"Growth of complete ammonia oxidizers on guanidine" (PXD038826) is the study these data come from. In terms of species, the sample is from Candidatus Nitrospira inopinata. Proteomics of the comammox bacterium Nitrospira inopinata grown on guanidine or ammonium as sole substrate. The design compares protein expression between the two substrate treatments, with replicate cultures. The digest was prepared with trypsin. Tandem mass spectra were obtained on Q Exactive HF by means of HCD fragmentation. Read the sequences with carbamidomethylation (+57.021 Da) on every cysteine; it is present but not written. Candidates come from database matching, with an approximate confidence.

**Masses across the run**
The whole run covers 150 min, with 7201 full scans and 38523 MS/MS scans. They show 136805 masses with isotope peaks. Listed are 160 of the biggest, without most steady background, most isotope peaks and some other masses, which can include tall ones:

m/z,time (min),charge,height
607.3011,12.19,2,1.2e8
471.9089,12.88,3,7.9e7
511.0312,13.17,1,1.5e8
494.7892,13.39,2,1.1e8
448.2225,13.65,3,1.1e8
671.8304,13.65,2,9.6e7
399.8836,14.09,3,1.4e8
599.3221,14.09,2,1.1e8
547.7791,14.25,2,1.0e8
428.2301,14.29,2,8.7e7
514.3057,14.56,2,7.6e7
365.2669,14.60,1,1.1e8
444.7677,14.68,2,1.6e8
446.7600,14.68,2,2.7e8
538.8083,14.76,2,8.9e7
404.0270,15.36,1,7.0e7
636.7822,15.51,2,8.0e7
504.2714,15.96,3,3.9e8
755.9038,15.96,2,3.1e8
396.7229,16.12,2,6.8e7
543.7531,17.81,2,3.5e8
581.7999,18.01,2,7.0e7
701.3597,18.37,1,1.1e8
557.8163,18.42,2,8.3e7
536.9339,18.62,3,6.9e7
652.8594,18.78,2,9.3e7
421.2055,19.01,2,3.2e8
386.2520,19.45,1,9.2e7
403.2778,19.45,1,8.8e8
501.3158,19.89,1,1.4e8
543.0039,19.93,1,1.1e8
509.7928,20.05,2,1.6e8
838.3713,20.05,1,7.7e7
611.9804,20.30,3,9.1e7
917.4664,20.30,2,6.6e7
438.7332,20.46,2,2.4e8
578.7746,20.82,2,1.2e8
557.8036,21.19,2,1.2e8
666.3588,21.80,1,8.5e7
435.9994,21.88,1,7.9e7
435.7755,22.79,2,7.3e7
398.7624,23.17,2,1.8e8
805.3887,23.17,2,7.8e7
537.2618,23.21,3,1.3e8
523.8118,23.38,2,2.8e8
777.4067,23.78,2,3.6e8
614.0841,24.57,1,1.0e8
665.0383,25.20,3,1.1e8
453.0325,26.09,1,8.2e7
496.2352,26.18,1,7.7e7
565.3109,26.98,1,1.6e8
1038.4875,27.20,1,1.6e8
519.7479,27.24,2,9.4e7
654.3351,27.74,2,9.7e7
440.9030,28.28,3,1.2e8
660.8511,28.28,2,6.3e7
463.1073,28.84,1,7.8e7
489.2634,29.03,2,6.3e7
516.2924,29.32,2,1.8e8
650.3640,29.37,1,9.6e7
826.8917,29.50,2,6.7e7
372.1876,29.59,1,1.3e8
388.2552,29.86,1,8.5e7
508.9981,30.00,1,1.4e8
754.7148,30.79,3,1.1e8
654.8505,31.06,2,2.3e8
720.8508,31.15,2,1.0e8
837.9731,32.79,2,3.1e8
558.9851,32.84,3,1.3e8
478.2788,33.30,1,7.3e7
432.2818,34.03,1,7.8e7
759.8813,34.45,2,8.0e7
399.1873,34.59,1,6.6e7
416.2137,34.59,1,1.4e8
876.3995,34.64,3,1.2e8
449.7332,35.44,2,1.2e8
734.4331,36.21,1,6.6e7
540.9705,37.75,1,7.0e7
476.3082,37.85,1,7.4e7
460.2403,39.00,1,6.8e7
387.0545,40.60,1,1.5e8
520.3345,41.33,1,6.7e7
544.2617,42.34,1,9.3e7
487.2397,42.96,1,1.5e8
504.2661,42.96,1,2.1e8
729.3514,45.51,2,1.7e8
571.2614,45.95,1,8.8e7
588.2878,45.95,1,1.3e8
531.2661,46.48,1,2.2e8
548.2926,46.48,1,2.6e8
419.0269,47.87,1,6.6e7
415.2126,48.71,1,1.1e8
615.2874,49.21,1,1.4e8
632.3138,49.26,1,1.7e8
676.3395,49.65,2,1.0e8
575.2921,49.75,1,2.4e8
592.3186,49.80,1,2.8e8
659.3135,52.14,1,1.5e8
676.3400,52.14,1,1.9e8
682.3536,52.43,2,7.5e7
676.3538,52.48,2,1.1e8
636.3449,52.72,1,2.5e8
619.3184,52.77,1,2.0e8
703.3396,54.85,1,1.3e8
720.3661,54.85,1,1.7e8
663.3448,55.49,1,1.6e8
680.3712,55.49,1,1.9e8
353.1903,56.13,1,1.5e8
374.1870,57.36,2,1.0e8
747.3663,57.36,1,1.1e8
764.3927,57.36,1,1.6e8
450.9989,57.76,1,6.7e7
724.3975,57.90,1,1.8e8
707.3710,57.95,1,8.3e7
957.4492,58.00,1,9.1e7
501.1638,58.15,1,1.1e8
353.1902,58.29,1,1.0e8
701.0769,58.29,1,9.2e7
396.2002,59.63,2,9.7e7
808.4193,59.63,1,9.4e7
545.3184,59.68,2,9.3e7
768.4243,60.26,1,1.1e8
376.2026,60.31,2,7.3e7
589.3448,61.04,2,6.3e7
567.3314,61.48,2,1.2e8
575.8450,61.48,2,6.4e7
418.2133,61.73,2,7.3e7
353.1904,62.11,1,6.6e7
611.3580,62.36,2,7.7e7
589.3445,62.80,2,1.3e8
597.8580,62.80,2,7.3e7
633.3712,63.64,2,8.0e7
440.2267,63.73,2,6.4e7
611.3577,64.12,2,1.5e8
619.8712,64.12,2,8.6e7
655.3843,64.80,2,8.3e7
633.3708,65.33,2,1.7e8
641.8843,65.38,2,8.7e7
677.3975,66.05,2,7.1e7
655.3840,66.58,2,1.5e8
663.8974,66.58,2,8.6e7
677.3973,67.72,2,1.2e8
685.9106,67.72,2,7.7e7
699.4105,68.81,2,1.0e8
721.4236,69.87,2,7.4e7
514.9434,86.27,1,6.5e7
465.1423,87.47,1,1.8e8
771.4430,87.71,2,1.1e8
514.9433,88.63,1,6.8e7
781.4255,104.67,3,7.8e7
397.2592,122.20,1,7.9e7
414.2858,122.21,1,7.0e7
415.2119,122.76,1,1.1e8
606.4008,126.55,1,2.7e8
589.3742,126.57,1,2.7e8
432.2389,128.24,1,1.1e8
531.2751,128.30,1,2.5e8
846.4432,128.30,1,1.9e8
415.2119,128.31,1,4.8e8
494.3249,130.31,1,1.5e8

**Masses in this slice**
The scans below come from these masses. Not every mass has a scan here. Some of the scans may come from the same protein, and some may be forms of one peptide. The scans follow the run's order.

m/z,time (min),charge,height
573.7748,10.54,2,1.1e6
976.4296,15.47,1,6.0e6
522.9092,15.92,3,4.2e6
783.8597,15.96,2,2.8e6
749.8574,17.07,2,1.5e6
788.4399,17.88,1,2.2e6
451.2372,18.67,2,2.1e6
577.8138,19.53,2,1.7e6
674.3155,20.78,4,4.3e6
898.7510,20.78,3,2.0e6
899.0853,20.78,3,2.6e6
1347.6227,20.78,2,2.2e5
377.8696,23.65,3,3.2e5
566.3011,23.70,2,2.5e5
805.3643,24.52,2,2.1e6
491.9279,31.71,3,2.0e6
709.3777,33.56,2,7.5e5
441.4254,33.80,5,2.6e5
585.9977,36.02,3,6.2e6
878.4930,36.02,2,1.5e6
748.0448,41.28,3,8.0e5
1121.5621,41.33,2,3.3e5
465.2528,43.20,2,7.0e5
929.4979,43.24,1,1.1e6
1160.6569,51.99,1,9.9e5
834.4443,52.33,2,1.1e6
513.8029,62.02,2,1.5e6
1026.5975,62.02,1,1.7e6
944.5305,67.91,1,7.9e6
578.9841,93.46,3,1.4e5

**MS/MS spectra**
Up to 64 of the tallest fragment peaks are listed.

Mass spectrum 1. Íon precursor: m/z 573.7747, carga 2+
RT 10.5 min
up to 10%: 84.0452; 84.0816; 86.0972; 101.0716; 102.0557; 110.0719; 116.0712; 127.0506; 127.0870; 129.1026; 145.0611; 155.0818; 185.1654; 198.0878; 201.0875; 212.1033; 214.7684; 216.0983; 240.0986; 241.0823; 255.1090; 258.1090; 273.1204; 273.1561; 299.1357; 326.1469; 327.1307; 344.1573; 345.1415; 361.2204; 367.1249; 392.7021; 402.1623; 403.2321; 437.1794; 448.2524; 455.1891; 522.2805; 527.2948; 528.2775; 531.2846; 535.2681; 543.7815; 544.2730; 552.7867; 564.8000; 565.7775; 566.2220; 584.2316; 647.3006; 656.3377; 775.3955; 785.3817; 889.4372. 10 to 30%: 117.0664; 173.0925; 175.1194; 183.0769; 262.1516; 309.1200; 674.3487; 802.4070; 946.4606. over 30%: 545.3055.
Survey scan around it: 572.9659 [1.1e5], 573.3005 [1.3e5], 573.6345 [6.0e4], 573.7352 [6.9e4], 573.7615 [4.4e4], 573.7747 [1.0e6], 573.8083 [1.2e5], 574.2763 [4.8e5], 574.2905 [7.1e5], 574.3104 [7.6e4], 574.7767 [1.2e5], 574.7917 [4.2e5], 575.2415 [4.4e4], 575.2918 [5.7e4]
Putative peptide: EAGSQEPSVSR, very high
Source protein: Bifunctional purine biosynthesis protein PurH (purH, A0A0S4KW79, Candidatus Nitrospira)
Assigned peaks: 84.05 -> Imm-E-H2O | 101.07 -> Imm-Q | 102.06 -> a1 | 117.07 -> internal GS-CO | 127.05 -> internal GS-H2O | 145.06 -> internal GS | 173.09 -> a2 | 175.12 -> y1 | 183.08 -> b2-H2O | 198.09 -> internal SQ-H2O | 201.09 -> b2 | 216.10 -> internal SQ | 240.10 -> b3-H2O | 255.11 -> internal GSQ-H2O | 258.11 -> b3 | 262.15 -> y2 | 273.12 -> internal GSQ | 273.16 -> y5^2+ | 327.13 -> b4-H2O | 344.16 -> internal AGSQ | 345.14 -> b4 | 361.22 -> y3 | 392.70 -> y7-H2O^2+ | 402.16 -> internal GSQE | 448.25 -> y4 | 455.19 -> b5-H2O | 527.29 -> y5-H2O | 528.28 -> y5-NH3 | 545.31 -> y5 | 584.23 -> b6-H2O | 656.34 -> y6-H2O | 674.35 -> y6 | 785.38 -> y7-NH3 | 802.41 -> y7 | 889.44 -> y8 | 946.46 -> y9

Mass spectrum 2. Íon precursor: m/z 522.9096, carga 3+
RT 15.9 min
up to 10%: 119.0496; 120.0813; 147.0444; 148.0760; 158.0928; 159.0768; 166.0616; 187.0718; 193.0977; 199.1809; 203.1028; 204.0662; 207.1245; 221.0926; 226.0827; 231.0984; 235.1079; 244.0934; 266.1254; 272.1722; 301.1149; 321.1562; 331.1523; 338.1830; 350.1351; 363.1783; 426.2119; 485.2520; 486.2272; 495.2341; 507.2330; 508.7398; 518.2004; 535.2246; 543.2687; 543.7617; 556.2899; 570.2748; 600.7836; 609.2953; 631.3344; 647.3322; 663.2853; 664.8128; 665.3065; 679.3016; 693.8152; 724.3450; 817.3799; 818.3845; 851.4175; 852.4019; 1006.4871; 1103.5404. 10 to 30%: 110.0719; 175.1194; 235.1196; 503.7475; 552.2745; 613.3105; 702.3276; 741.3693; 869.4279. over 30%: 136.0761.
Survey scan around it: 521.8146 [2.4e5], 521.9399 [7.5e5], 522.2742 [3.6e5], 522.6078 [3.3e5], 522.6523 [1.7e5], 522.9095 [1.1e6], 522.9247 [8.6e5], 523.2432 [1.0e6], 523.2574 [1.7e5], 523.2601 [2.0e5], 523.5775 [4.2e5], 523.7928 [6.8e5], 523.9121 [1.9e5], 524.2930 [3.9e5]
Putative peptide: YGENPHQQGAFYR, very high
Source protein: Bifunctional purine biosynthesis protein PurH (purH, A0A0S4KW79, Candidatus Nitrospira)
Assigned peaks: 110.07 -> Imm-H | 120.08 -> Imm-F | 136.08 -> Imm-Y | 158.09 -> y1-NH3 | 159.08 -> internal GE-CO | 175.12 -> y1 | 187.07 -> internal GE | 193.10 -> a2 | 207.12 -> internal PH-CO | 221.09 -> b2 | 226.08 -> internal EN-H2O | 235.12 -> internal PH | 244.09 -> internal EN | 266.13 -> internal HQ | 301.11 -> internal GEN | 321.16 -> y2-NH3 | 338.18 -> y2 | 350.14 -> b3 | 363.18 -> internal PHQ | 485.25 -> y3 | 495.23 -> y8-NH3^2+ | 503.75 -> y8^2+ | 543.76 -> y9-NH3^2+ | 552.27 -> y9^2+ | 556.29 -> y4 | 600.78 -> y10-NH3^2+ | 609.30 -> y10^2+ | 613.31 -> y5 | 664.81 -> y11-H2O^2+ | 665.31 -> y11-NH3^2+ | 693.82 -> y12-NH3^2+ | 702.33 -> y12^2+ | 724.35 -> y6-NH3 | 741.37 -> y6 | 852.40 -> y7-NH3 | 869.43 -> y7 | 1006.49 -> y8 | 1103.54 -> y9

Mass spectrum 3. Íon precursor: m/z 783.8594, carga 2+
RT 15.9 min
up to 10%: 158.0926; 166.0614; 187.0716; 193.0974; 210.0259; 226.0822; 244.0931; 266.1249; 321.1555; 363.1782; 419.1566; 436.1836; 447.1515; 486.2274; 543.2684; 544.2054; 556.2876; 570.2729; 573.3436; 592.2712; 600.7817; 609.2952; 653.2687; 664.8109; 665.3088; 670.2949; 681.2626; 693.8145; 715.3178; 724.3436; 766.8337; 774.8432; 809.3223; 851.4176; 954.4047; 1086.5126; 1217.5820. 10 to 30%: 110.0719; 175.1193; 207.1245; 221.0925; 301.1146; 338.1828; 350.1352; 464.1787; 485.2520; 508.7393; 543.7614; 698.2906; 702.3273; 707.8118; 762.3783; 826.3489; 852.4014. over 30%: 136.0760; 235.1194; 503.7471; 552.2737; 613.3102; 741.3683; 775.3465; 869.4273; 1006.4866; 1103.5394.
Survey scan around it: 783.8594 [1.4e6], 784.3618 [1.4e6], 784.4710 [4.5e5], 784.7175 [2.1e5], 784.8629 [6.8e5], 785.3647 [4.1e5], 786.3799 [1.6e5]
The same neutral mass as scan 2, at another charge and at about the same time. Shared peaks include that scan's y6, y7, y8, y8^2+, y9, y9^2+, y10^2+ and y12^2+.
Putative peptide: YGENPHQQGAFYR, very high
Source protein: Bifunctional purine biosynthesis protein PurH (purH, A0A0S4KW79, Candidatus Nitrospira)
Assigned peaks: 110.07 -> Imm-H | 136.08 -> Imm-Y | 158.09 -> y1-NH3 | 175.12 -> y1 | 187.07 -> internal GE | 193.10 -> a2 | 207.12 -> internal PH-CO | 221.09 -> b2 | 226.08 -> internal EN-H2O | 235.12 -> internal PH | 244.09 -> internal EN | 266.12 -> internal HQ | 301.11 -> internal GEN | 321.16 -> y2-NH3 | 338.18 -> y2 | 350.14 -> b3 | 363.18 -> internal PHQ | 436.18 -> a4 | 447.15 -> b4-NH3 | 464.18 -> b4 | 485.25 -> y3 | 503.75 -> y8^2+ | 543.76 -> y9-NH3^2+ | 544.21 -> b5-NH3 | 552.27 -> y9^2+ | 556.29 -> y4 | 600.78 -> y10-NH3^2+ | 609.30 -> y10^2+ | 613.31 -> y5 | 664.81 -> y11-H2O^2+ | 665.31 -> y11-NH3^2+ | 670.29 -> a6 | 681.26 -> b6-NH3 | 693.81 -> y12-NH3^2+ | 698.29 -> b6 | 702.33 -> y12^2+ | 724.34 -> y6-NH3 | 741.37 -> y6 | 775.35 -> prec-NH3^2+ | 809.32 -> b7-NH3 | 826.35 -> b7 | 852.40 -> y7-NH3 | 869.43 -> y7 | 954.40 -> b8 | 1006.49 -> y8 | 1086.51 -> y9-NH3 | 1103.54 -> y9 | 1217.58 -> y10

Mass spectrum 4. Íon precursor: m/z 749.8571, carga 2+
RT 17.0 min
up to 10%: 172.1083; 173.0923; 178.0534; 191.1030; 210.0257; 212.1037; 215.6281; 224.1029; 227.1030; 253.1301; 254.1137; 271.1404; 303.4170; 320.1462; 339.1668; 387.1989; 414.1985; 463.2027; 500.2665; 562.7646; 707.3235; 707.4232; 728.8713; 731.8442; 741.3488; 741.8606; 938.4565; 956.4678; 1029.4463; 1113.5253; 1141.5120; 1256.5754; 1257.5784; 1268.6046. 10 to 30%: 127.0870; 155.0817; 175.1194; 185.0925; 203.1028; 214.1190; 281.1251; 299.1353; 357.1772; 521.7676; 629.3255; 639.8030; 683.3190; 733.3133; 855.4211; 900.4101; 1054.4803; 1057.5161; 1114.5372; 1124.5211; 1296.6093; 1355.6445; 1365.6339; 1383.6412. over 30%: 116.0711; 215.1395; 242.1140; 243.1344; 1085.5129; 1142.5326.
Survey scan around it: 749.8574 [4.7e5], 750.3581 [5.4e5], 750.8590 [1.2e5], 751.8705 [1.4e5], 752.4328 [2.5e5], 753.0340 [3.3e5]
Putative peptide: IETERPETEGPGSP, very high
Source protein: TIGR03790 family protein (NITINOP_0454, A0A0S4KSQ7, Candidatus Nitrospira)
Assigned peaks: 116.07 -> y1 | 127.09 -> internal GP-CO | 155.08 -> internal GP | 185.09 -> y2-H2O | 203.10 -> y2 | 212.10 -> internal GPG | 215.14 -> a2 | 227.10 -> internal PE | 242.11 -> y3-H2O | 243.13 -> b2 | 299.14 -> internal GPGS | 339.17 -> y4-H2O | 357.18 -> y4 | 387.20 -> internal TER | 414.20 -> y5 | 562.76 -> b10-H2O^2+ | 629.33 -> b5 | 639.80 -> b12-H2O^2+ | 683.32 -> b13-H2O^2+ | 741.35 -> prec-NH3^2+ | 855.42 -> b7 | 938.46 -> b8-H2O | 956.47 -> b8 | 1057.52 -> a9 | 1085.51 -> b9 | 1114.54 -> a10 | 1124.52 -> b10-H2O | 1142.53 -> b10 | 1256.58 -> y12 | 1257.58 -> y12 iso1 | 1268.60 -> a12 | 1296.61 -> b12 | 1355.64 -> a13 | 1365.63 -> b13-H2O | 1383.64 -> b13

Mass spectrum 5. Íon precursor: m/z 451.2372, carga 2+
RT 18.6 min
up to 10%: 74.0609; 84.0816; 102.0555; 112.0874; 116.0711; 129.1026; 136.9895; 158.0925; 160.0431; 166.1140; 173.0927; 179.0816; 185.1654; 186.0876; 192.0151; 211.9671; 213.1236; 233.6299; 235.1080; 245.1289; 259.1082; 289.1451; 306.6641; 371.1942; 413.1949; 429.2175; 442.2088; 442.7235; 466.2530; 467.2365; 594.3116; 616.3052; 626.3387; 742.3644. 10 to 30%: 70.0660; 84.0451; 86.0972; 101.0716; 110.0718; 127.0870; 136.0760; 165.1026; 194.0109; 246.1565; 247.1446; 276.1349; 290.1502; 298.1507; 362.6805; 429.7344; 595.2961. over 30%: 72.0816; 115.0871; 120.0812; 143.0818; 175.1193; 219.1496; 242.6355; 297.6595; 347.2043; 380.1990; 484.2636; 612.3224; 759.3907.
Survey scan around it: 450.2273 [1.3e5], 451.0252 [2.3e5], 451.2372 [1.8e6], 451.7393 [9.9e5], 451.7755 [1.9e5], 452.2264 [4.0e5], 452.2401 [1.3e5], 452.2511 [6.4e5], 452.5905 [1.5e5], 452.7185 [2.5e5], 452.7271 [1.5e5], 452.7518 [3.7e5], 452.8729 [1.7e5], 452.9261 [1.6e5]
Putative peptide: (+43.01)-VFQHTAR, high
Source protein: Bifunctional purine biosynthesis protein PurH (purH, A0A0S4KW79, Candidatus Nitrospira)
Assigned peaks: 72.08 -> Imm-V | 74.06 -> Imm-T | 84.05 -> Imm-Q-NH3 | 101.07 -> Imm-Q | 110.07 -> Imm-H | 112.09 -> Imm-R-NH3 | 115.09 -> a1 | 120.08 -> Imm-F | 143.08 -> b1 | 158.09 -> y1-NH3 | 173.09 -> internal TA | 175.12 -> y1 | 233.63 -> y4-H2O^2+ | 242.64 -> y4^2+ | 246.16 -> y2 | 276.13 -> internal FQ | 290.15 -> b2 | 297.66 -> y5-H2O^2+ | 298.15 -> y5-NH3^2+ | 306.66 -> y5^2+ | 347.20 -> y3 | 371.19 -> y6-H2O^2+ | 380.20 -> y6^2+ | 413.19 -> internal FQH | 442.72 -> prec-NH3^2+ | 466.25 -> y4-H2O | 467.24 -> y4-NH3 | 484.26 -> y4 | 594.31 -> y5-H2O | 595.30 -> y5-NH3 | 612.32 -> y5 | 742.36 -> y6-NH3 | 759.39 -> y6

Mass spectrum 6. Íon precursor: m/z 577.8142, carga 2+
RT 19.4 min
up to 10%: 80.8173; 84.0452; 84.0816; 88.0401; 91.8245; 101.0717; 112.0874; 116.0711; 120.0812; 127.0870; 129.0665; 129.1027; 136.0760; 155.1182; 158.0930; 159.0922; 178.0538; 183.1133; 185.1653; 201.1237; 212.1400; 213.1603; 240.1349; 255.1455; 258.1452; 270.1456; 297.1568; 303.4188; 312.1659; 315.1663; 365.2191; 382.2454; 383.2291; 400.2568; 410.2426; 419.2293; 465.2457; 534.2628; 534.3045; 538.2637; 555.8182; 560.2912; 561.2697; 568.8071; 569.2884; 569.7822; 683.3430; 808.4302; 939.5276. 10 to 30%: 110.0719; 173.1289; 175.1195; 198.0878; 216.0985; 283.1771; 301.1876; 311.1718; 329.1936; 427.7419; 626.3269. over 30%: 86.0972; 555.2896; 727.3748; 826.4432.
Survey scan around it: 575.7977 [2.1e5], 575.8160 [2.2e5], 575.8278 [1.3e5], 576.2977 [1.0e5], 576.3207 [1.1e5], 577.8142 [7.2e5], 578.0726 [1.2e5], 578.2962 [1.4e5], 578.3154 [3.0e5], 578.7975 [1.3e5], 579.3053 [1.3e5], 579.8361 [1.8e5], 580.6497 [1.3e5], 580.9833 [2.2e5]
Putative peptide: AGSIVTAPEGPR, very high
Source protein: D-alanine aminotransferase (dat, A0A0S4KTR3, Candidatus Nitrospira)
Assigned peaks: 84.05 -> Imm-E-H2O | 86.10 -> Imm-L/I | 101.07 -> a2 | 112.09 -> Imm-R-NH3 | 129.07 -> b2 | 158.09 -> y1-NH3 | 173.13 -> internal SI-CO | 175.12 -> y1 | 183.11 -> internal SI-H2O | 185.17 -> internal IV-CO | 198.09 -> b3-H2O | 201.12 -> internal SI | 213.16 -> internal IV | 216.10 -> b3 | 240.13 -> internal GSI-H2O | 255.15 -> y2-NH3 | 258.15 -> internal GSI | 270.15 -> internal TAP | 311.17 -> b4-H2O | 312.17 -> y3-NH3 | 329.19 -> y3 | 410.24 -> b5-H2O | 538.26 -> y5-NH3 | 555.29 -> y5 | 568.81 -> prec-H2O^2+ | 626.33 -> y6 | 727.37 -> y7 | 939.53 -> y9

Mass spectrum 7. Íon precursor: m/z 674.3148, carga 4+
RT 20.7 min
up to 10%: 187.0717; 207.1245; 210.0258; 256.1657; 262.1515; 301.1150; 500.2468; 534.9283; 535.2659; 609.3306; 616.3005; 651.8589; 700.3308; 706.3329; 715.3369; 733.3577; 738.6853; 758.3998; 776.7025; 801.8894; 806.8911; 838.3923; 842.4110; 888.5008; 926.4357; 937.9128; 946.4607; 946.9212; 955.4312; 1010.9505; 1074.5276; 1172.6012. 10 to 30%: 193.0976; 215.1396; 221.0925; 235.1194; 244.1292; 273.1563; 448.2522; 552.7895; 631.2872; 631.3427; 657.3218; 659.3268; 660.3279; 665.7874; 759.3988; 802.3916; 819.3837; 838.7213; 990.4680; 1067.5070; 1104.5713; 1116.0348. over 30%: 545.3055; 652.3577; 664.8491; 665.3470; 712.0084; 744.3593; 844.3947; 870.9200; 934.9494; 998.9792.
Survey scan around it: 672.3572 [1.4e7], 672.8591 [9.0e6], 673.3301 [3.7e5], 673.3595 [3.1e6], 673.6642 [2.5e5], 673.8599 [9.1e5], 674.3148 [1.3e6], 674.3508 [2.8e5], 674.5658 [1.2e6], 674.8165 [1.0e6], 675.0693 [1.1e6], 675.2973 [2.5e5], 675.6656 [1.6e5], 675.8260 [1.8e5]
Relative to scan 2, this peptide measures about 1127.52 Da heavier. Shared peaks include that scan's b2. Shifted by that mass, divided by the ion's charge: scan 2's y8^2+ to 1067.51 (y19^2+ here), y9^2+ to 1116.03 (y20^2+ here).
Putative peptide: YGENPHQQGAFYREAGSQEPSVSR, very high
Source protein: Bifunctional purine biosynthesis protein PurH (purH, A0A0S4KW79, Candidatus Nitrospira)
Assigned peaks: 187.07 -> internal GE | 193.10 -> a2 | 207.12 -> internal PH-CO | 221.09 -> b2 | 235.12 -> internal PH | 262.15 -> y2 | 273.16 -> y5^2+ | 301.12 -> internal GEN | 448.25 -> y4 | 500.25 -> y10-H2O^2+ | 545.31 -> y5 | 657.32 -> y6-NH3 | 712.01 -> y19^3+ | 733.36 -> y13^2+ | 744.36 -> y20^3+ | 806.89 -> y14^2+ | 842.41 -> y15^2+ | 844.39 -> y23^3+ | 870.92 -> y16^2+ | 926.44 -> y17-NH3^2+ | 934.95 -> y17^2+ | 937.91 -> b17-H2O^2+ | 946.46 -> y9 | 946.92 -> b17^2+ | 990.47 -> y18-NH3^2+ | 998.98 -> y18^2+ | 1010.95 -> b18^2+ | 1067.51 -> y19^2+ | 1116.03 -> y20^2+

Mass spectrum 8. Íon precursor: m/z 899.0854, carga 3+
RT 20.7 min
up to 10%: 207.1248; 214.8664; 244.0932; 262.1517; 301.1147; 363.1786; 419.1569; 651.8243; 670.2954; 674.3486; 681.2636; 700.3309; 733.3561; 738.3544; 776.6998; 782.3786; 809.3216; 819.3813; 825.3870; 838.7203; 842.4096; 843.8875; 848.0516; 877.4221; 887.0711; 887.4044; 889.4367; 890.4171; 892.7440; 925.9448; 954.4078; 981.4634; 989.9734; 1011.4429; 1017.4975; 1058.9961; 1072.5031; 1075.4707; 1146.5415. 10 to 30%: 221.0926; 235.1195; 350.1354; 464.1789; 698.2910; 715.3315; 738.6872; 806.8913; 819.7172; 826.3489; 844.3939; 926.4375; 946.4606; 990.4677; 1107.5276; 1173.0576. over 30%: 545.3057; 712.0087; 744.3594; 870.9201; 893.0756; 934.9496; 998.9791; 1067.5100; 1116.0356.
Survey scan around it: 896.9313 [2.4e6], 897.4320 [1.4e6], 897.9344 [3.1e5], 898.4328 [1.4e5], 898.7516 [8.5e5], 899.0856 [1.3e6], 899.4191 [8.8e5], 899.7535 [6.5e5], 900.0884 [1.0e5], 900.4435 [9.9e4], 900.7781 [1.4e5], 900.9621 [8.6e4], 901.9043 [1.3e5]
Putative peptide: YGENPHQQGAFYREAGSQEPSVSR with an M+1 precursor, very high
Source protein: Bifunctional purine biosynthesis protein PurH (purH, A0A0S4KW79, Candidatus Nitrospira)
Assigned peaks: 207.12 -> internal PH-CO | 221.09 -> b2 | 235.12 -> internal PH | 244.09 -> internal EN | 262.15 -> y2 | 301.11 -> internal GEN | 350.14 -> b3 | 363.18 -> internal PHQ | 464.18 -> b4 | 545.31 -> y5 | 651.82 -> y12^2+ | 670.30 -> a6 | 674.35 -> y6 | 681.26 -> b6-NH3 | 698.29 -> b6 | 733.36 -> y13^2+ | 782.38 -> y21^3+ | 806.89 -> y14^2+ | 809.32 -> b7-NH3 | 825.39 -> y22^3+ | 826.35 -> b7 | 842.41 -> y15^2+ | 844.39 -> y23^3+ | 870.92 -> y16^2+ | 889.44 -> y8 | 892.74 -> prec-H2O^3+ | 893.08 -> prec-NH3^3+ | 925.94 -> y17-H2O^2+ | 926.44 -> y17-NH3^2+ | 934.95 -> y17^2+ | 946.46 -> y9 | 954.41 -> b8 | 989.97 -> y18-H2O^2+ | 990.47 -> y18-NH3^2+ | 998.98 -> y18^2+ | 1017.50 -> y10 | 1059.00 -> y19-NH3^2+ | 1067.51 -> y19^2+ | 1075.47 -> b19^2+ | 1107.53 -> y20-NH3^2+ | 1116.04 -> y20^2+ | 1146.54 -> y11 | 1173.06 -> y21^2+

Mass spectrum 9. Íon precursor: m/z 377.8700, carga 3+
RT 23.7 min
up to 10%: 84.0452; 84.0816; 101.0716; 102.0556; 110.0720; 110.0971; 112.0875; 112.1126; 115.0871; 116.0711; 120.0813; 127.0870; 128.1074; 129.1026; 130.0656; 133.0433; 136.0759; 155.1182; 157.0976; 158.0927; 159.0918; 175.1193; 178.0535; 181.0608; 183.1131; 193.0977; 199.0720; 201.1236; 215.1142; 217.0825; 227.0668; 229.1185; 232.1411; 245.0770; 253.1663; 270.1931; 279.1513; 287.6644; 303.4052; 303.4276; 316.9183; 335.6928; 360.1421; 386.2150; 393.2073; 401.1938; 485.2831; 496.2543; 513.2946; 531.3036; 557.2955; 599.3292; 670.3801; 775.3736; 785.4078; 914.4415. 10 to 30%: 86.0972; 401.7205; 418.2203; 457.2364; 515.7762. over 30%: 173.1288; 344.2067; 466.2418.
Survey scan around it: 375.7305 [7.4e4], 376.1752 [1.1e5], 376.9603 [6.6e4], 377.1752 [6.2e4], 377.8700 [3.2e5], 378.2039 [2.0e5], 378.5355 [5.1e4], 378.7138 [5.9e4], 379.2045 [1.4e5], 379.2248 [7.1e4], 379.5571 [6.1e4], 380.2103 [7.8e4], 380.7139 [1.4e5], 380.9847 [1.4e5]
Putative peptide: TVEDLRWGR, very high
Source protein: D-alanine aminotransferase (dat, A0A0S4KTR3, Candidatus Nitrospira)
Assigned peaks: 84.05 -> Imm-E-H2O | 86.10 -> Imm-L/I | 102.06 -> Imm-E | 112.09 -> Imm-R-NH3 | 158.09 -> y1-NH3 | 159.09 -> Imm-W | 173.13 -> a2 | 175.12 -> y1 | 183.11 -> b2-H2O | 201.12 -> b2 | 215.11 -> y2-NH3 | 217.08 -> internal ED-CO | 227.07 -> internal ED-H2O | 229.12 -> internal VE | 232.14 -> y2 | 245.08 -> internal ED | 270.19 -> internal LR | 279.15 -> y4-NH3^2+ | 287.66 -> y4^2+ | 335.69 -> y5-NH3^2+ | 344.21 -> y5^2+ | 393.21 -> y6-NH3^2+ | 401.19 -> y3-NH3 | 401.72 -> y6^2+ | 418.22 -> y3 | 457.24 -> y7-H2O^2+ | 466.24 -> y7^2+ | 513.29 -> internal LRWG | 515.78 -> y8^2+ | 557.30 -> y4-NH3 | 670.38 -> y5-NH3 | 785.41 -> y6-NH3 | 914.44 -> y7-NH3

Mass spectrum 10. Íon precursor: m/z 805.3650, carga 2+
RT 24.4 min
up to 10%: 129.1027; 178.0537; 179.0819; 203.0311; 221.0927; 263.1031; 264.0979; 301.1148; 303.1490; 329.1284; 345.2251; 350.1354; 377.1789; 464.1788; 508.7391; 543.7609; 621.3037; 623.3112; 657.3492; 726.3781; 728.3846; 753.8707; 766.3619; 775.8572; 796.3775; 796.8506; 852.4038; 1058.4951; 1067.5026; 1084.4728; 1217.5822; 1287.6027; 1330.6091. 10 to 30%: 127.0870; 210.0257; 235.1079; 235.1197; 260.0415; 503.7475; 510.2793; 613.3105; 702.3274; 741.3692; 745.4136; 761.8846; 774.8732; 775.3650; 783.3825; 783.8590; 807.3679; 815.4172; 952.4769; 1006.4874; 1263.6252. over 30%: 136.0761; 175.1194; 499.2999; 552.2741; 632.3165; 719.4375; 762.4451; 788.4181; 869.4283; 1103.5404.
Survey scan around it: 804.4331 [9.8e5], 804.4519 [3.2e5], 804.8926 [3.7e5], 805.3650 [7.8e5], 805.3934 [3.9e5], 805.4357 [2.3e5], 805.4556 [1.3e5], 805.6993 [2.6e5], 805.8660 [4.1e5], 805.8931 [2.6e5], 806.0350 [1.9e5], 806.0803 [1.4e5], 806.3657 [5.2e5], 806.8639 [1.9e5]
Compared with scan 2, the neutral mass is about 43.01 Da heavier. Shared peaks include that scan's y5, y6, y7, y8, y8^2+, y9, y9^2+ and y12^2+. Shifted by that mass: scan 2's b2 to 264.10.
Putative peptide: (+43.01)-YGENPHQQGAFYR, high
Source protein: Bifunctional purine biosynthesis protein PurH (purH, A0A0S4KW79, Candidatus Nitrospira)
Assigned peaks: 136.08 -> Imm-Y | 175.12 -> y1 | 179.08 -> a1 | 264.10 -> b2 | 301.11 -> internal GEN | 503.75 -> y8^2+ | 543.76 -> y9-NH3^2+ | 552.27 -> y9^2+ | 613.31 -> y5 | 702.33 -> y12^2+ | 741.37 -> y6 | 796.85 -> prec-NH3^2+ | 852.40 -> y7-NH3 | 869.43 -> y7 | 1006.49 -> y8 | 1103.54 -> y9 | 1217.58 -> y10

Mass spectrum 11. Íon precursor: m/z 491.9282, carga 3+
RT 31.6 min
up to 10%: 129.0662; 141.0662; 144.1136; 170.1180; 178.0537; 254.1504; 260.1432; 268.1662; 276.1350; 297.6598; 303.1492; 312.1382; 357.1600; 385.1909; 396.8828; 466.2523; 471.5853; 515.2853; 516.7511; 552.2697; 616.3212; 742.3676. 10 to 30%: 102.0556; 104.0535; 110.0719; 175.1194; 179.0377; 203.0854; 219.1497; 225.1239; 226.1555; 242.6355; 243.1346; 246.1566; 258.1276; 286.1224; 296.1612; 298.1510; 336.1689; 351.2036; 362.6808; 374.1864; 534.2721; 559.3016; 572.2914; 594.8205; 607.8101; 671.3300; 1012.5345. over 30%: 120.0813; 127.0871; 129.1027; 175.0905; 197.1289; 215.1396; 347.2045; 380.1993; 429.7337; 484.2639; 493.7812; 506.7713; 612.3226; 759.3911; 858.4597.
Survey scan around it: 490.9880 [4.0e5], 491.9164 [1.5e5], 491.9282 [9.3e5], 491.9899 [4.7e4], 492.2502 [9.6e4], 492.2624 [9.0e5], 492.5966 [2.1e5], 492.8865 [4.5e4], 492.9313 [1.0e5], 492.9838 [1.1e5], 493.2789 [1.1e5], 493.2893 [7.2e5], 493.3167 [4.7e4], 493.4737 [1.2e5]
Relative to scan 5, the neutral mass is about 572.30 Da heavier. The peaks in common include that scan's y1, y2, y3, y4, y4^2+, y5, y6 and y6^2+.
Putative peptide: ELAMK(+43.01)VFQHTAR, moderate or (+43.01)-ELAMKVFQHTAR, very low
Source protein: Bifunctional purine biosynthesis protein PurH (purH, A0A0S4KW79, Candidatus Nitrospira)
Assigned peaks for the first candidate: 102.06 -> a1 | 104.05 -> Imm-M | 110.07 -> Imm-H | 120.08 -> Imm-F | 175.09 -> internal AM-CO | 175.12 -> y1 | 203.09 -> internal AM | 215.14 -> a2 | 225.12 -> b2-H2O | 242.64 -> y4^2+ | 243.13 -> b2 | 246.16 -> y2 | 276.14 -> internal FQ | 296.16 -> b3-H2O | 297.66 -> y5-H2O^2+ | 298.15 -> y5-NH3^2+ | 303.15 -> internal MK(+43.01) | 347.20 -> y3 | 374.19 -> internal AMK(+43.01) | 380.20 -> y6^2+ | 429.73 -> y7^2+ | 466.25 -> y4-H2O | 484.26 -> y4 | 506.77 -> y8-NH3^2+ | 515.29 -> y8^2+ | 572.29 -> y9-NH3^2+ | 607.81 -> y10-NH3^2+ | 612.32 -> y5 | 742.37 -> y6-NH3 | 759.39 -> y6 | 858.46 -> y7 | 1012.53 -> y8-NH3

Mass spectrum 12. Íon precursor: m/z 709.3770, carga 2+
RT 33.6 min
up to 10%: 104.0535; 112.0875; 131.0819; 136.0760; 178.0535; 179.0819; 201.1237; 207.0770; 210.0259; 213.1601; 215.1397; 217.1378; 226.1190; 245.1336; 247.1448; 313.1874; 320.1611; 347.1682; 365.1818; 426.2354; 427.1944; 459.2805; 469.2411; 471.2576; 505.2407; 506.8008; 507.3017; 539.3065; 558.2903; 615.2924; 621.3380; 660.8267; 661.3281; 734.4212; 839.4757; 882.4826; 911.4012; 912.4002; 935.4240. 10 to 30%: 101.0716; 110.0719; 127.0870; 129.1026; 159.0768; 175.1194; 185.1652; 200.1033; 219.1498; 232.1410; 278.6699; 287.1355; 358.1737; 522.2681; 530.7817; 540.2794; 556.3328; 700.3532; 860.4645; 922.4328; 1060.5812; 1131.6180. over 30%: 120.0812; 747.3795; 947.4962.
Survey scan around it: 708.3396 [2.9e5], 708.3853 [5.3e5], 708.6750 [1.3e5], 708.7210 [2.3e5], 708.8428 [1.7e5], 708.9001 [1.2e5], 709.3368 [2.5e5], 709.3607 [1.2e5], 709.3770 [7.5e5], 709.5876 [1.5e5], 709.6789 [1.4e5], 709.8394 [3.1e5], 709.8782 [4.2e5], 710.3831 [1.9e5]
Putative peptide: SAQALSLPQPYSR, very high
Source protein: D-alanine aminotransferase (dat, A0A0S4KTR3, Candidatus Nitrospira)
Assigned peaks: 101.07 -> Imm-Q | 112.09 -> Imm-R-NH3 | 131.08 -> a2 | 136.08 -> Imm-Y | 159.08 -> b2 | 175.12 -> y1 | 200.10 -> internal AQ | 201.12 -> internal LS | 226.12 -> internal PQ | 287.14 -> b3 | 313.19 -> internal QAL | 358.17 -> b4 | 426.24 -> internal SLPQ | 471.26 -> b5 | 505.24 -> y4-NH3 | 522.27 -> y4 | 540.28 -> b6-H2O | 558.29 -> b6 | 621.34 -> y11-H2O^2+ | 747.38 -> y6 | 860.46 -> y7 | 947.50 -> y8 | 1060.58 -> y9 | 1131.62 -> y10

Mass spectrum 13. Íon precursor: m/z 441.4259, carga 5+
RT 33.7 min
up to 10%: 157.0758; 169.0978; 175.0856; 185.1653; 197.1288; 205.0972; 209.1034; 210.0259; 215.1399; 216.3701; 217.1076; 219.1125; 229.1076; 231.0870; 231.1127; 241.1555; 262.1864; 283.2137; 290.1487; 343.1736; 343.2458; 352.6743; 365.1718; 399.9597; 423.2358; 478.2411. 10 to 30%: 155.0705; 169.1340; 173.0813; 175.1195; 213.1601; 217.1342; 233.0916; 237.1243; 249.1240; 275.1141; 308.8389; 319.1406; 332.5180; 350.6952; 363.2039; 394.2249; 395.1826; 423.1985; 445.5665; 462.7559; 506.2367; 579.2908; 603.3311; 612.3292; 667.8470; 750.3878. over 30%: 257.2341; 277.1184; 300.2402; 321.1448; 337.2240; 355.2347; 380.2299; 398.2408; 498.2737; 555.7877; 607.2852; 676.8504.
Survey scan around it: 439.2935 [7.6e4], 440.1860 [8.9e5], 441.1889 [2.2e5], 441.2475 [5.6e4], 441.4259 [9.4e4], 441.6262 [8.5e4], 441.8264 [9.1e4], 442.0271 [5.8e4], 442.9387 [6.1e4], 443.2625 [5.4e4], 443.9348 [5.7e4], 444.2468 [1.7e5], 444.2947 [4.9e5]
Putative peptide: TYRGEPFELDAHLDRLDR, very high
Source protein: D-alanine aminotransferase (dat, A0A0S4KTR3, Candidatus Nitrospira)
Assigned peaks: 175.12 -> y1 | 231.11 -> b4-NH3^2+ | 237.12 -> a2 | 290.15 -> y2 | 308.84 -> y7^3+ | 332.52 -> y8^3+ | 343.17 -> internal RGE | 352.67 -> b6^2+ | 394.22 -> y6^2+ | 462.76 -> y7^2+ | 478.24 -> b4 | 498.27 -> y8^2+ | 506.24 -> internal YRGE | 555.79 -> y9^2+ | 579.29 -> a5 | 607.29 -> b5 | 612.33 -> y10^2+ | 667.85 -> y11-H2O^2+ | 676.85 -> y11^2+ | 750.39 -> y12^2+

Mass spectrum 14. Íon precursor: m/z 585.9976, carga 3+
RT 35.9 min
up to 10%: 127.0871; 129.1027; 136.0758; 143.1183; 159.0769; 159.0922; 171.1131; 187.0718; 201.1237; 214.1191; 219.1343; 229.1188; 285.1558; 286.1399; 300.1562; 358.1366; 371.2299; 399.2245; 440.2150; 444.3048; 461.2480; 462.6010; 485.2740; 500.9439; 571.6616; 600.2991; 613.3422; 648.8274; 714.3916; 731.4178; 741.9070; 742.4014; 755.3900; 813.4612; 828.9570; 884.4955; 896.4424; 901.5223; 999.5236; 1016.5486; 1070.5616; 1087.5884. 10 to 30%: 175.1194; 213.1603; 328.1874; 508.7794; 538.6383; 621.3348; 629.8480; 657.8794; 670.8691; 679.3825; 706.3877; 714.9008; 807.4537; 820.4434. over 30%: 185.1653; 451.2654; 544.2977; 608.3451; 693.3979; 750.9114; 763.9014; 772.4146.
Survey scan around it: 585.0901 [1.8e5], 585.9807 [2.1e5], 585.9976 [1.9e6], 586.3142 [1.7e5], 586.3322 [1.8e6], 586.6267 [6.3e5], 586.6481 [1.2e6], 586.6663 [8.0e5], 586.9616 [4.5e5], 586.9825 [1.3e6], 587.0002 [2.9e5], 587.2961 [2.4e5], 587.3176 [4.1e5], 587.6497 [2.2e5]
Putative peptide: VLDAVK(+43.01)ADAVTGELRR, high
Source protein: Bifunctional purine biosynthesis protein PurH (purH, A0A0S4KW79, Candidatus Nitrospira)
Assigned peaks: 143.12 -> internal AV-CO | 159.08 -> internal TG | 171.11 -> internal AV | 175.12 -> y1 | 185.17 -> a2 | 187.07 -> internal DA | 201.12 -> internal VT | 213.16 -> b2 | 229.12 -> internal LD | 286.14 -> internal DAV | 300.16 -> internal LDA | 328.19 -> b3 | 371.23 -> a4 | 399.22 -> b4 | 444.30 -> y3 | 451.27 -> y8^2+ | 508.78 -> y9^2+ | 544.30 -> y10^2+ | 613.34 -> y5-NH3 | 621.33 -> y11-NH3^2+ | 629.85 -> y11^2+ | 670.87 -> y12-NH3^2+ | 679.38 -> y12^2+ | 706.39 -> y13-NH3^2+ | 714.39 -> y6-NH3 | 714.90 -> y13^2+ | 731.42 -> y6 | 763.90 -> y14-NH3^2+ | 772.41 -> y14^2+ | 813.46 -> y7-NH3 | 820.44 -> y15-NH3^2+ | 828.96 -> y15^2+ | 884.50 -> y8-NH3 | 901.52 -> y8 | 999.52 -> y9-NH3 | 1016.55 -> y9 | 1070.56 -> y10-NH3 | 1087.59 -> y10

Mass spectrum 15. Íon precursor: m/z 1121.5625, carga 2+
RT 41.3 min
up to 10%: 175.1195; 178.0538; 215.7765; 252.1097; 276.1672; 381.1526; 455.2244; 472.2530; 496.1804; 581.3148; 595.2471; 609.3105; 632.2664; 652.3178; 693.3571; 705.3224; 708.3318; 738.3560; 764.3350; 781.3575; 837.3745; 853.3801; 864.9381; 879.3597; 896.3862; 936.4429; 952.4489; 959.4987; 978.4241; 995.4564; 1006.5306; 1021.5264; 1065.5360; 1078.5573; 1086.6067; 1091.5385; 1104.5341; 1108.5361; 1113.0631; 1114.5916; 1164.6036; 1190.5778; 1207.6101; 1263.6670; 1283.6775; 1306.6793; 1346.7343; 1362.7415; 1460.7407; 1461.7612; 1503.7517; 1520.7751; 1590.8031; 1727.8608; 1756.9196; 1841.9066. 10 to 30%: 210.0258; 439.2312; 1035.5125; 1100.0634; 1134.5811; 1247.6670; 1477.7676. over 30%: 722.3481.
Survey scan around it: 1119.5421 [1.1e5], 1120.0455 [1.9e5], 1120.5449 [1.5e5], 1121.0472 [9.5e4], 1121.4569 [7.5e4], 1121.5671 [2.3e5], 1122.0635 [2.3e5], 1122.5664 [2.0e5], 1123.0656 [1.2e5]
Putative peptide: SAAK(+43.01)NHEDVLVVVDPADYTR, low or (+43.01)-SAAKNHEDVLVVVDPADYTR, low
Source protein: Bifunctional purine biosynthesis protein PurH (purH, A0A0S4KW79, Candidatus Nitrospira)
Assigned peaks for the first candidate: 175.12 -> y1 | 252.11 -> internal NH | 276.17 -> y2 | 381.15 -> internal NHE | 439.23 -> y3 | 496.18 -> internal NHED | 652.32 -> b6 | 705.32 -> y6-NH3 | 722.35 -> y6 | 764.34 -> b7-NH3 | 781.36 -> b7 | 837.37 -> y7 | 879.36 -> b8-NH3 | 896.39 -> b8 | 936.44 -> y8 | 978.42 -> b9-NH3 | 995.46 -> b9 | 1035.51 -> y9 | 1108.54 -> b10 | 1134.58 -> y10 | 1190.58 -> b11-NH3 | 1207.61 -> b11 | 1247.67 -> y11 | 1306.68 -> b12 | 1346.73 -> y12 | 1461.76 -> y13 | 1503.75 -> b14-NH3 | 1520.78 -> b14 | 1590.80 -> y14 | 1727.86 -> y15 | 1841.91 -> y16

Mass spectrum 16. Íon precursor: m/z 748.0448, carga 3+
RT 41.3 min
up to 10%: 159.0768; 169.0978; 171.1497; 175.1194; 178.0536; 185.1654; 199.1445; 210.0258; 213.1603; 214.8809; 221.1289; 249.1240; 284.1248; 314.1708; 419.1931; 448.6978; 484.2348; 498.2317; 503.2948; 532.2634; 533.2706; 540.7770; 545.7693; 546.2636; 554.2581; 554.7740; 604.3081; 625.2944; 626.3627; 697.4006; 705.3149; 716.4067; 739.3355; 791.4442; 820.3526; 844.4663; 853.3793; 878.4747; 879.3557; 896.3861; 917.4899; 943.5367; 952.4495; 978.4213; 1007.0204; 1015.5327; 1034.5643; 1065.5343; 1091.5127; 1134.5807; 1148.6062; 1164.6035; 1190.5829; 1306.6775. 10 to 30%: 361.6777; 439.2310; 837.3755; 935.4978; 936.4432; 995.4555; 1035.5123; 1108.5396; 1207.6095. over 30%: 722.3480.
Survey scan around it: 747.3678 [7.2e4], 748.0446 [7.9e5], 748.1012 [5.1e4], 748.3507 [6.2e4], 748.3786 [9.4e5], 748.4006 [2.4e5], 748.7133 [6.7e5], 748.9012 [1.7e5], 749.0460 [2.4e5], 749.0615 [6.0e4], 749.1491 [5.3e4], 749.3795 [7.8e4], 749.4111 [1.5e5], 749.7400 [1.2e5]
Putative peptide: SAAK(+43.01)NHEDVLVVVDPADYTR, high
Source protein: Bifunctional purine biosynthesis protein PurH (purH, A0A0S4KW79, Candidatus Nitrospira)
Assigned peaks: 159.08 -> b2 | 169.10 -> internal PA | 171.15 -> internal VV-CO | 175.12 -> y1 | 185.17 -> internal VL-CO | 199.14 -> internal VV | 213.16 -> internal VL | 249.12 -> b5-H2O^2+ | 284.12 -> internal DPA | 314.17 -> internal VVD | 361.68 -> y6^2+ | 419.19 -> y7^2+ | 439.23 -> y3 | 448.70 -> b8^2+ | 498.23 -> b9^2+ | 545.77 -> b10-H2O^2+ | 546.26 -> b10-NH3^2+ | 554.26 -> y4 | 554.77 -> b10^2+ | 604.31 -> b11^2+ | 625.29 -> y5 | 705.31 -> y6-NH3 | 722.35 -> y6 | 820.35 -> y7-NH3 | 837.38 -> y7 | 879.36 -> b8-NH3 | 896.39 -> b8 | 936.44 -> y8 | 978.42 -> b9-NH3 | 995.46 -> b9 | 1035.51 -> y9 | 1091.51 -> b10-NH3 | 1108.54 -> b10 | 1134.58 -> y10 | 1190.58 -> b11-NH3 | 1207.61 -> b11 | 1306.68 -> b12

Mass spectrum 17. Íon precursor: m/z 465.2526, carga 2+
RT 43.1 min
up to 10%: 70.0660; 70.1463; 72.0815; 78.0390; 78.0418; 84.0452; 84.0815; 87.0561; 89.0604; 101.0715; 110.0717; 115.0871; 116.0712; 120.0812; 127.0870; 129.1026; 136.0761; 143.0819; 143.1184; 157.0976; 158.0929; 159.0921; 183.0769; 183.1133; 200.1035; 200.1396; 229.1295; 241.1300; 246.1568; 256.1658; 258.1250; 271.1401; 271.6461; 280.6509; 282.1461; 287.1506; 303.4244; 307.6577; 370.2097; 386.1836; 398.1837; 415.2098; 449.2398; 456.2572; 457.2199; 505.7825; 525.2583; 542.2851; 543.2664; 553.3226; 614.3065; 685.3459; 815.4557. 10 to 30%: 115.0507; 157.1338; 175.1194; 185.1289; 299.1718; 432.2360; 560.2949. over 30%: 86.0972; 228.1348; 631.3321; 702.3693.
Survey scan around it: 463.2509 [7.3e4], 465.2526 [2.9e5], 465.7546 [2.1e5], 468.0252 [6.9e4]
Putative peptide: (+43.01)-ALAAQWAR, high
Source protein: D-alanine aminotransferase (dat, A0A0S4KTR3, Candidatus Nitrospira)
Assigned peaks: 84.05 -> Imm-Q-NH3 | 86.10 -> Imm-L/I | 87.06 -> a1 | 101.07 -> Imm-Q | 115.05 -> b1 | 115.09 -> internal AA-CO | 143.08 -> internal AA | 157.13 -> internal LA-CO | 158.09 -> y1-NH3 | 159.09 -> Imm-W | 175.12 -> y1 | 185.13 -> internal LA | 200.10 -> internal AQ | 200.14 -> a2 | 228.13 -> b2 | 229.13 -> y2-NH3 | 246.16 -> y2 | 256.17 -> internal LAA | 258.13 -> internal WA | 271.14 -> internal AAQ | 280.65 -> y4^2+ | 299.17 -> b3 | 307.66 -> y5-NH3^2+ | 370.21 -> b4 | 386.18 -> internal AQW | 415.21 -> y3-NH3 | 432.24 -> y3 | 457.22 -> internal AAQW | 542.29 -> y4-H2O | 543.27 -> y4-NH3 | 560.29 -> y4 | 614.31 -> y5-NH3 | 631.33 -> y5 | 685.35 -> y6-NH3 | 702.37 -> y6 | 815.46 -> y7

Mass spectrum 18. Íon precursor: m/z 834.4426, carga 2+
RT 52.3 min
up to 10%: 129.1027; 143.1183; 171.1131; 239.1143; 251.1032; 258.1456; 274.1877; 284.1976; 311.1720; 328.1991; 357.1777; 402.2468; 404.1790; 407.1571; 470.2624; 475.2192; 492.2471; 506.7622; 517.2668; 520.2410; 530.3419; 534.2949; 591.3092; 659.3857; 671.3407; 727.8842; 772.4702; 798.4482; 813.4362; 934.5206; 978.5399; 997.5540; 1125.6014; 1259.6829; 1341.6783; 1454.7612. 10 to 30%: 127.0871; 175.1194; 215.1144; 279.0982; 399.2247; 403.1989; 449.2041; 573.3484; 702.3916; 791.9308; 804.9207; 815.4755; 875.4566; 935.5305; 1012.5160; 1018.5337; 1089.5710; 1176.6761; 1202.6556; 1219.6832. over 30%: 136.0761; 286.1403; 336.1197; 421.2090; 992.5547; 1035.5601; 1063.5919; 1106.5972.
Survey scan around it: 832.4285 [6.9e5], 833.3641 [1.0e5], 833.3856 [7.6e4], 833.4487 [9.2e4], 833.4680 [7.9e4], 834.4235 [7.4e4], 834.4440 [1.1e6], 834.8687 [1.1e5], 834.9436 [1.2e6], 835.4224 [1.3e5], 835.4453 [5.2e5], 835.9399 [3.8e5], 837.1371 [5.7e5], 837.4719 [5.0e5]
Putative peptide: YDGLIAGYLEK(+43.01)QVR, high
Source protein: Bifunctional purine biosynthesis protein PurH (purH, A0A0S4KW79, Candidatus Nitrospira)
Assigned peaks: 136.08 -> Imm-Y | 143.12 -> internal GL-CO | 171.11 -> internal GL | 175.12 -> y1 | 251.10 -> a2 | 274.19 -> y2 | 279.10 -> b2 | 284.20 -> internal GLI | 286.14 -> internal DGL | 336.12 -> b3 | 399.22 -> internal DGLI | 402.25 -> y3 | 421.21 -> a4 | 449.20 -> b4 | 573.35 -> y4 | 702.39 -> y5 | 798.45 -> y6-NH3 | 815.48 -> y6 | 978.54 -> y7 | 1018.53 -> y8-NH3 | 1035.56 -> y8 | 1089.57 -> y9-NH3 | 1106.60 -> y9 | 1202.66 -> y10-NH3 | 1219.68 -> y10

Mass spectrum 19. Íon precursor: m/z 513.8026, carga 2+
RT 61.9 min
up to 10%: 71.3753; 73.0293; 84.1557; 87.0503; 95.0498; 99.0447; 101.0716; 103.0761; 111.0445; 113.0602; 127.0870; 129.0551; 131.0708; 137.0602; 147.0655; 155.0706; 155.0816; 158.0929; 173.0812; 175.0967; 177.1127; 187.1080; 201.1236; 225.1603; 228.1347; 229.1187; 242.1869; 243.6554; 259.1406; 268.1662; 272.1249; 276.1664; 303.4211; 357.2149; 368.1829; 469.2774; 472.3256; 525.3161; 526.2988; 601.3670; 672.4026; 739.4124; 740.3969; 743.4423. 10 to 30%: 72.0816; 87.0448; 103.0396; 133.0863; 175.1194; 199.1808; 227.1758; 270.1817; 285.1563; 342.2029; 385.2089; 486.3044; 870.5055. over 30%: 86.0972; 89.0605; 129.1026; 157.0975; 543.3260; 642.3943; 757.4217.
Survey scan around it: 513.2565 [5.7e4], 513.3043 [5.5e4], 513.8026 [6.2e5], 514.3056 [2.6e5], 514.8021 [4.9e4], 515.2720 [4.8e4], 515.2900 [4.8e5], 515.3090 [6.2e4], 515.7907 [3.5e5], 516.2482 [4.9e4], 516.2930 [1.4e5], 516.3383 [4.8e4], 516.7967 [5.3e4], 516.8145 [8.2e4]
Putative peptide: (+43.01)-LLDVGPLTR, high
Source protein: Bifunctional purine biosynthesis protein PurH (purH, A0A0S4KW79, Candidatus Nitrospira)
Assigned peaks: 72.08 -> Imm-V | 86.10 -> Imm-L/I | 127.09 -> internal GP-CO | 129.10 -> a1 | 155.08 -> internal GP | 157.10 -> b1 | 158.09 -> y1-NH3 | 175.12 -> y1 | 201.12 -> internal LD-CO | 229.12 -> internal LD | 242.19 -> a2 | 243.66 -> y4^2+ | 259.14 -> y2-NH3 | 268.17 -> internal GPL | 270.18 -> b2 | 272.12 -> internal DVG | 276.17 -> y2 | 357.21 -> a3 | 385.21 -> b3 | 469.28 -> y4-NH3 | 486.30 -> y4 | 525.32 -> y5-H2O | 526.30 -> y5-NH3 | 543.33 -> y5 | 642.39 -> y6 | 739.41 -> y7-H2O | 740.40 -> y7-NH3 | 757.42 -> y7 | 870.51 -> y8

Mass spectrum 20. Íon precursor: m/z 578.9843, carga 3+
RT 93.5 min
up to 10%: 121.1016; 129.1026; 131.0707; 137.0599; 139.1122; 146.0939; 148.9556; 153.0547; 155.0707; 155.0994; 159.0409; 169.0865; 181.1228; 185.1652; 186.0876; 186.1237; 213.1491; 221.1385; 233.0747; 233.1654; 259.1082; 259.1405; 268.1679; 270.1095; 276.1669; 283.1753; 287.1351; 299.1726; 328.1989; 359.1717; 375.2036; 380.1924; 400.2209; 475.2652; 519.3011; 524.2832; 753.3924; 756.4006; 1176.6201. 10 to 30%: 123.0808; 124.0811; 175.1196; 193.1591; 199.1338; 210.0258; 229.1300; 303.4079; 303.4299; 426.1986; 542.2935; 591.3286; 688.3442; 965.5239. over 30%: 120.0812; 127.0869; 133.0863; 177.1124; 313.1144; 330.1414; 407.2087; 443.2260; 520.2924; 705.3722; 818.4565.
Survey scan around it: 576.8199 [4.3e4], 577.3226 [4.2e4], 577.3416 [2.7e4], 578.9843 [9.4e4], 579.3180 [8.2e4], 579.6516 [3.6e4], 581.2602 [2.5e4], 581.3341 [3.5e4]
Putative peptide: no confident match

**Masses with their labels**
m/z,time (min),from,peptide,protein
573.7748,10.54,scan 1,EAGSQEPSVSR,purH
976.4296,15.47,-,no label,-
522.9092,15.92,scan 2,YGENPHQQGAFYR,purH
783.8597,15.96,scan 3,YGENPHQQGAFYR,purH
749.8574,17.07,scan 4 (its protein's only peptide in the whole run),IETERPETEGPGSP,TIGR03790 family protein (A0A0S4KSQ7) (rests on one peptide)
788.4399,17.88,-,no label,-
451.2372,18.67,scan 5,(+43.01)-VFQHTAR,purH
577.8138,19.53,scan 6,AGSIVTAPEGPR,dat
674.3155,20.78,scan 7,YGENPHQQGAFYREAGSQEPSVSR,purH
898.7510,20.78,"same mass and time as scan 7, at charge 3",YGENPHQQGAFYREAGSQEPSVSR,purH
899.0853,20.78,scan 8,YGENPHQQGAFYREAGSQEPSVSR with an M+1 precursor,purH
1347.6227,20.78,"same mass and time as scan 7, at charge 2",YGENPHQQGAFYREAGSQEPSVSR,purH
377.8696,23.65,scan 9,TVEDLRWGR,dat
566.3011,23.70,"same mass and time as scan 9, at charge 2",TVEDLRWGR,dat
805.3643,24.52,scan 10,(+43.01)-YGENPHQQGAFYR,purH
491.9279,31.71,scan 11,ELAMK(+43.01)VFQHTAR (site uncertain),purH
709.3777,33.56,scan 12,SAQALSLPQPYSR,dat
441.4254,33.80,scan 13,TYRGEPFELDAHLDRLDR,dat
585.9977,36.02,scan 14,VLDAVK(+43.01)ADAVTGELRR,purH
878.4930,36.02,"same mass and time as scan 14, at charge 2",VLDAVK(+43.01)ADAVTGELRR,purH
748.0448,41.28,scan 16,SAAK(+43.01)NHEDVLVVVDPADYTR,purH
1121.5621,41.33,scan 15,SAAK(+43.01)NHEDVLVVVDPADYTR (site uncertain),purH
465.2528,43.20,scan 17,(+43.01)-ALAAQWAR,dat
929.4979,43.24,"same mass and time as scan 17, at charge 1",(+43.01)-ALAAQWAR,dat
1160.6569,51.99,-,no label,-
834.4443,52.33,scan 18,YDGLIAGYLEK(+43.01)QVR,purH
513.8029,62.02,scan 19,(+43.01)-LLDVGPLTR,purH
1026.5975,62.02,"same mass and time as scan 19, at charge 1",(+43.01)-LLDVGPLTR,purH
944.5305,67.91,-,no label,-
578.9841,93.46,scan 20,no label,-

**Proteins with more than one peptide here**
- Scans 1, 2, 3, 5, 7, 8, 10, 11, 14, 15, 16, 18 and 19: 9 peptides of Bifunctional purine biosynthesis protein PurH (purH, A0A0S4KW79, Candidatus Nitrospira). These scans cover residues 135-196, 218-241 and 353-361 of its 517 residues.
- Scans 6, 9, 12, 13 and 17: 5 peptides of D-alanine aminotransferase (dat, A0A0S4KTR3, Candidatus Nitrospira). These scans cover residues 38-68, 135-143, 190-201 and 269-276 of its 279 residues.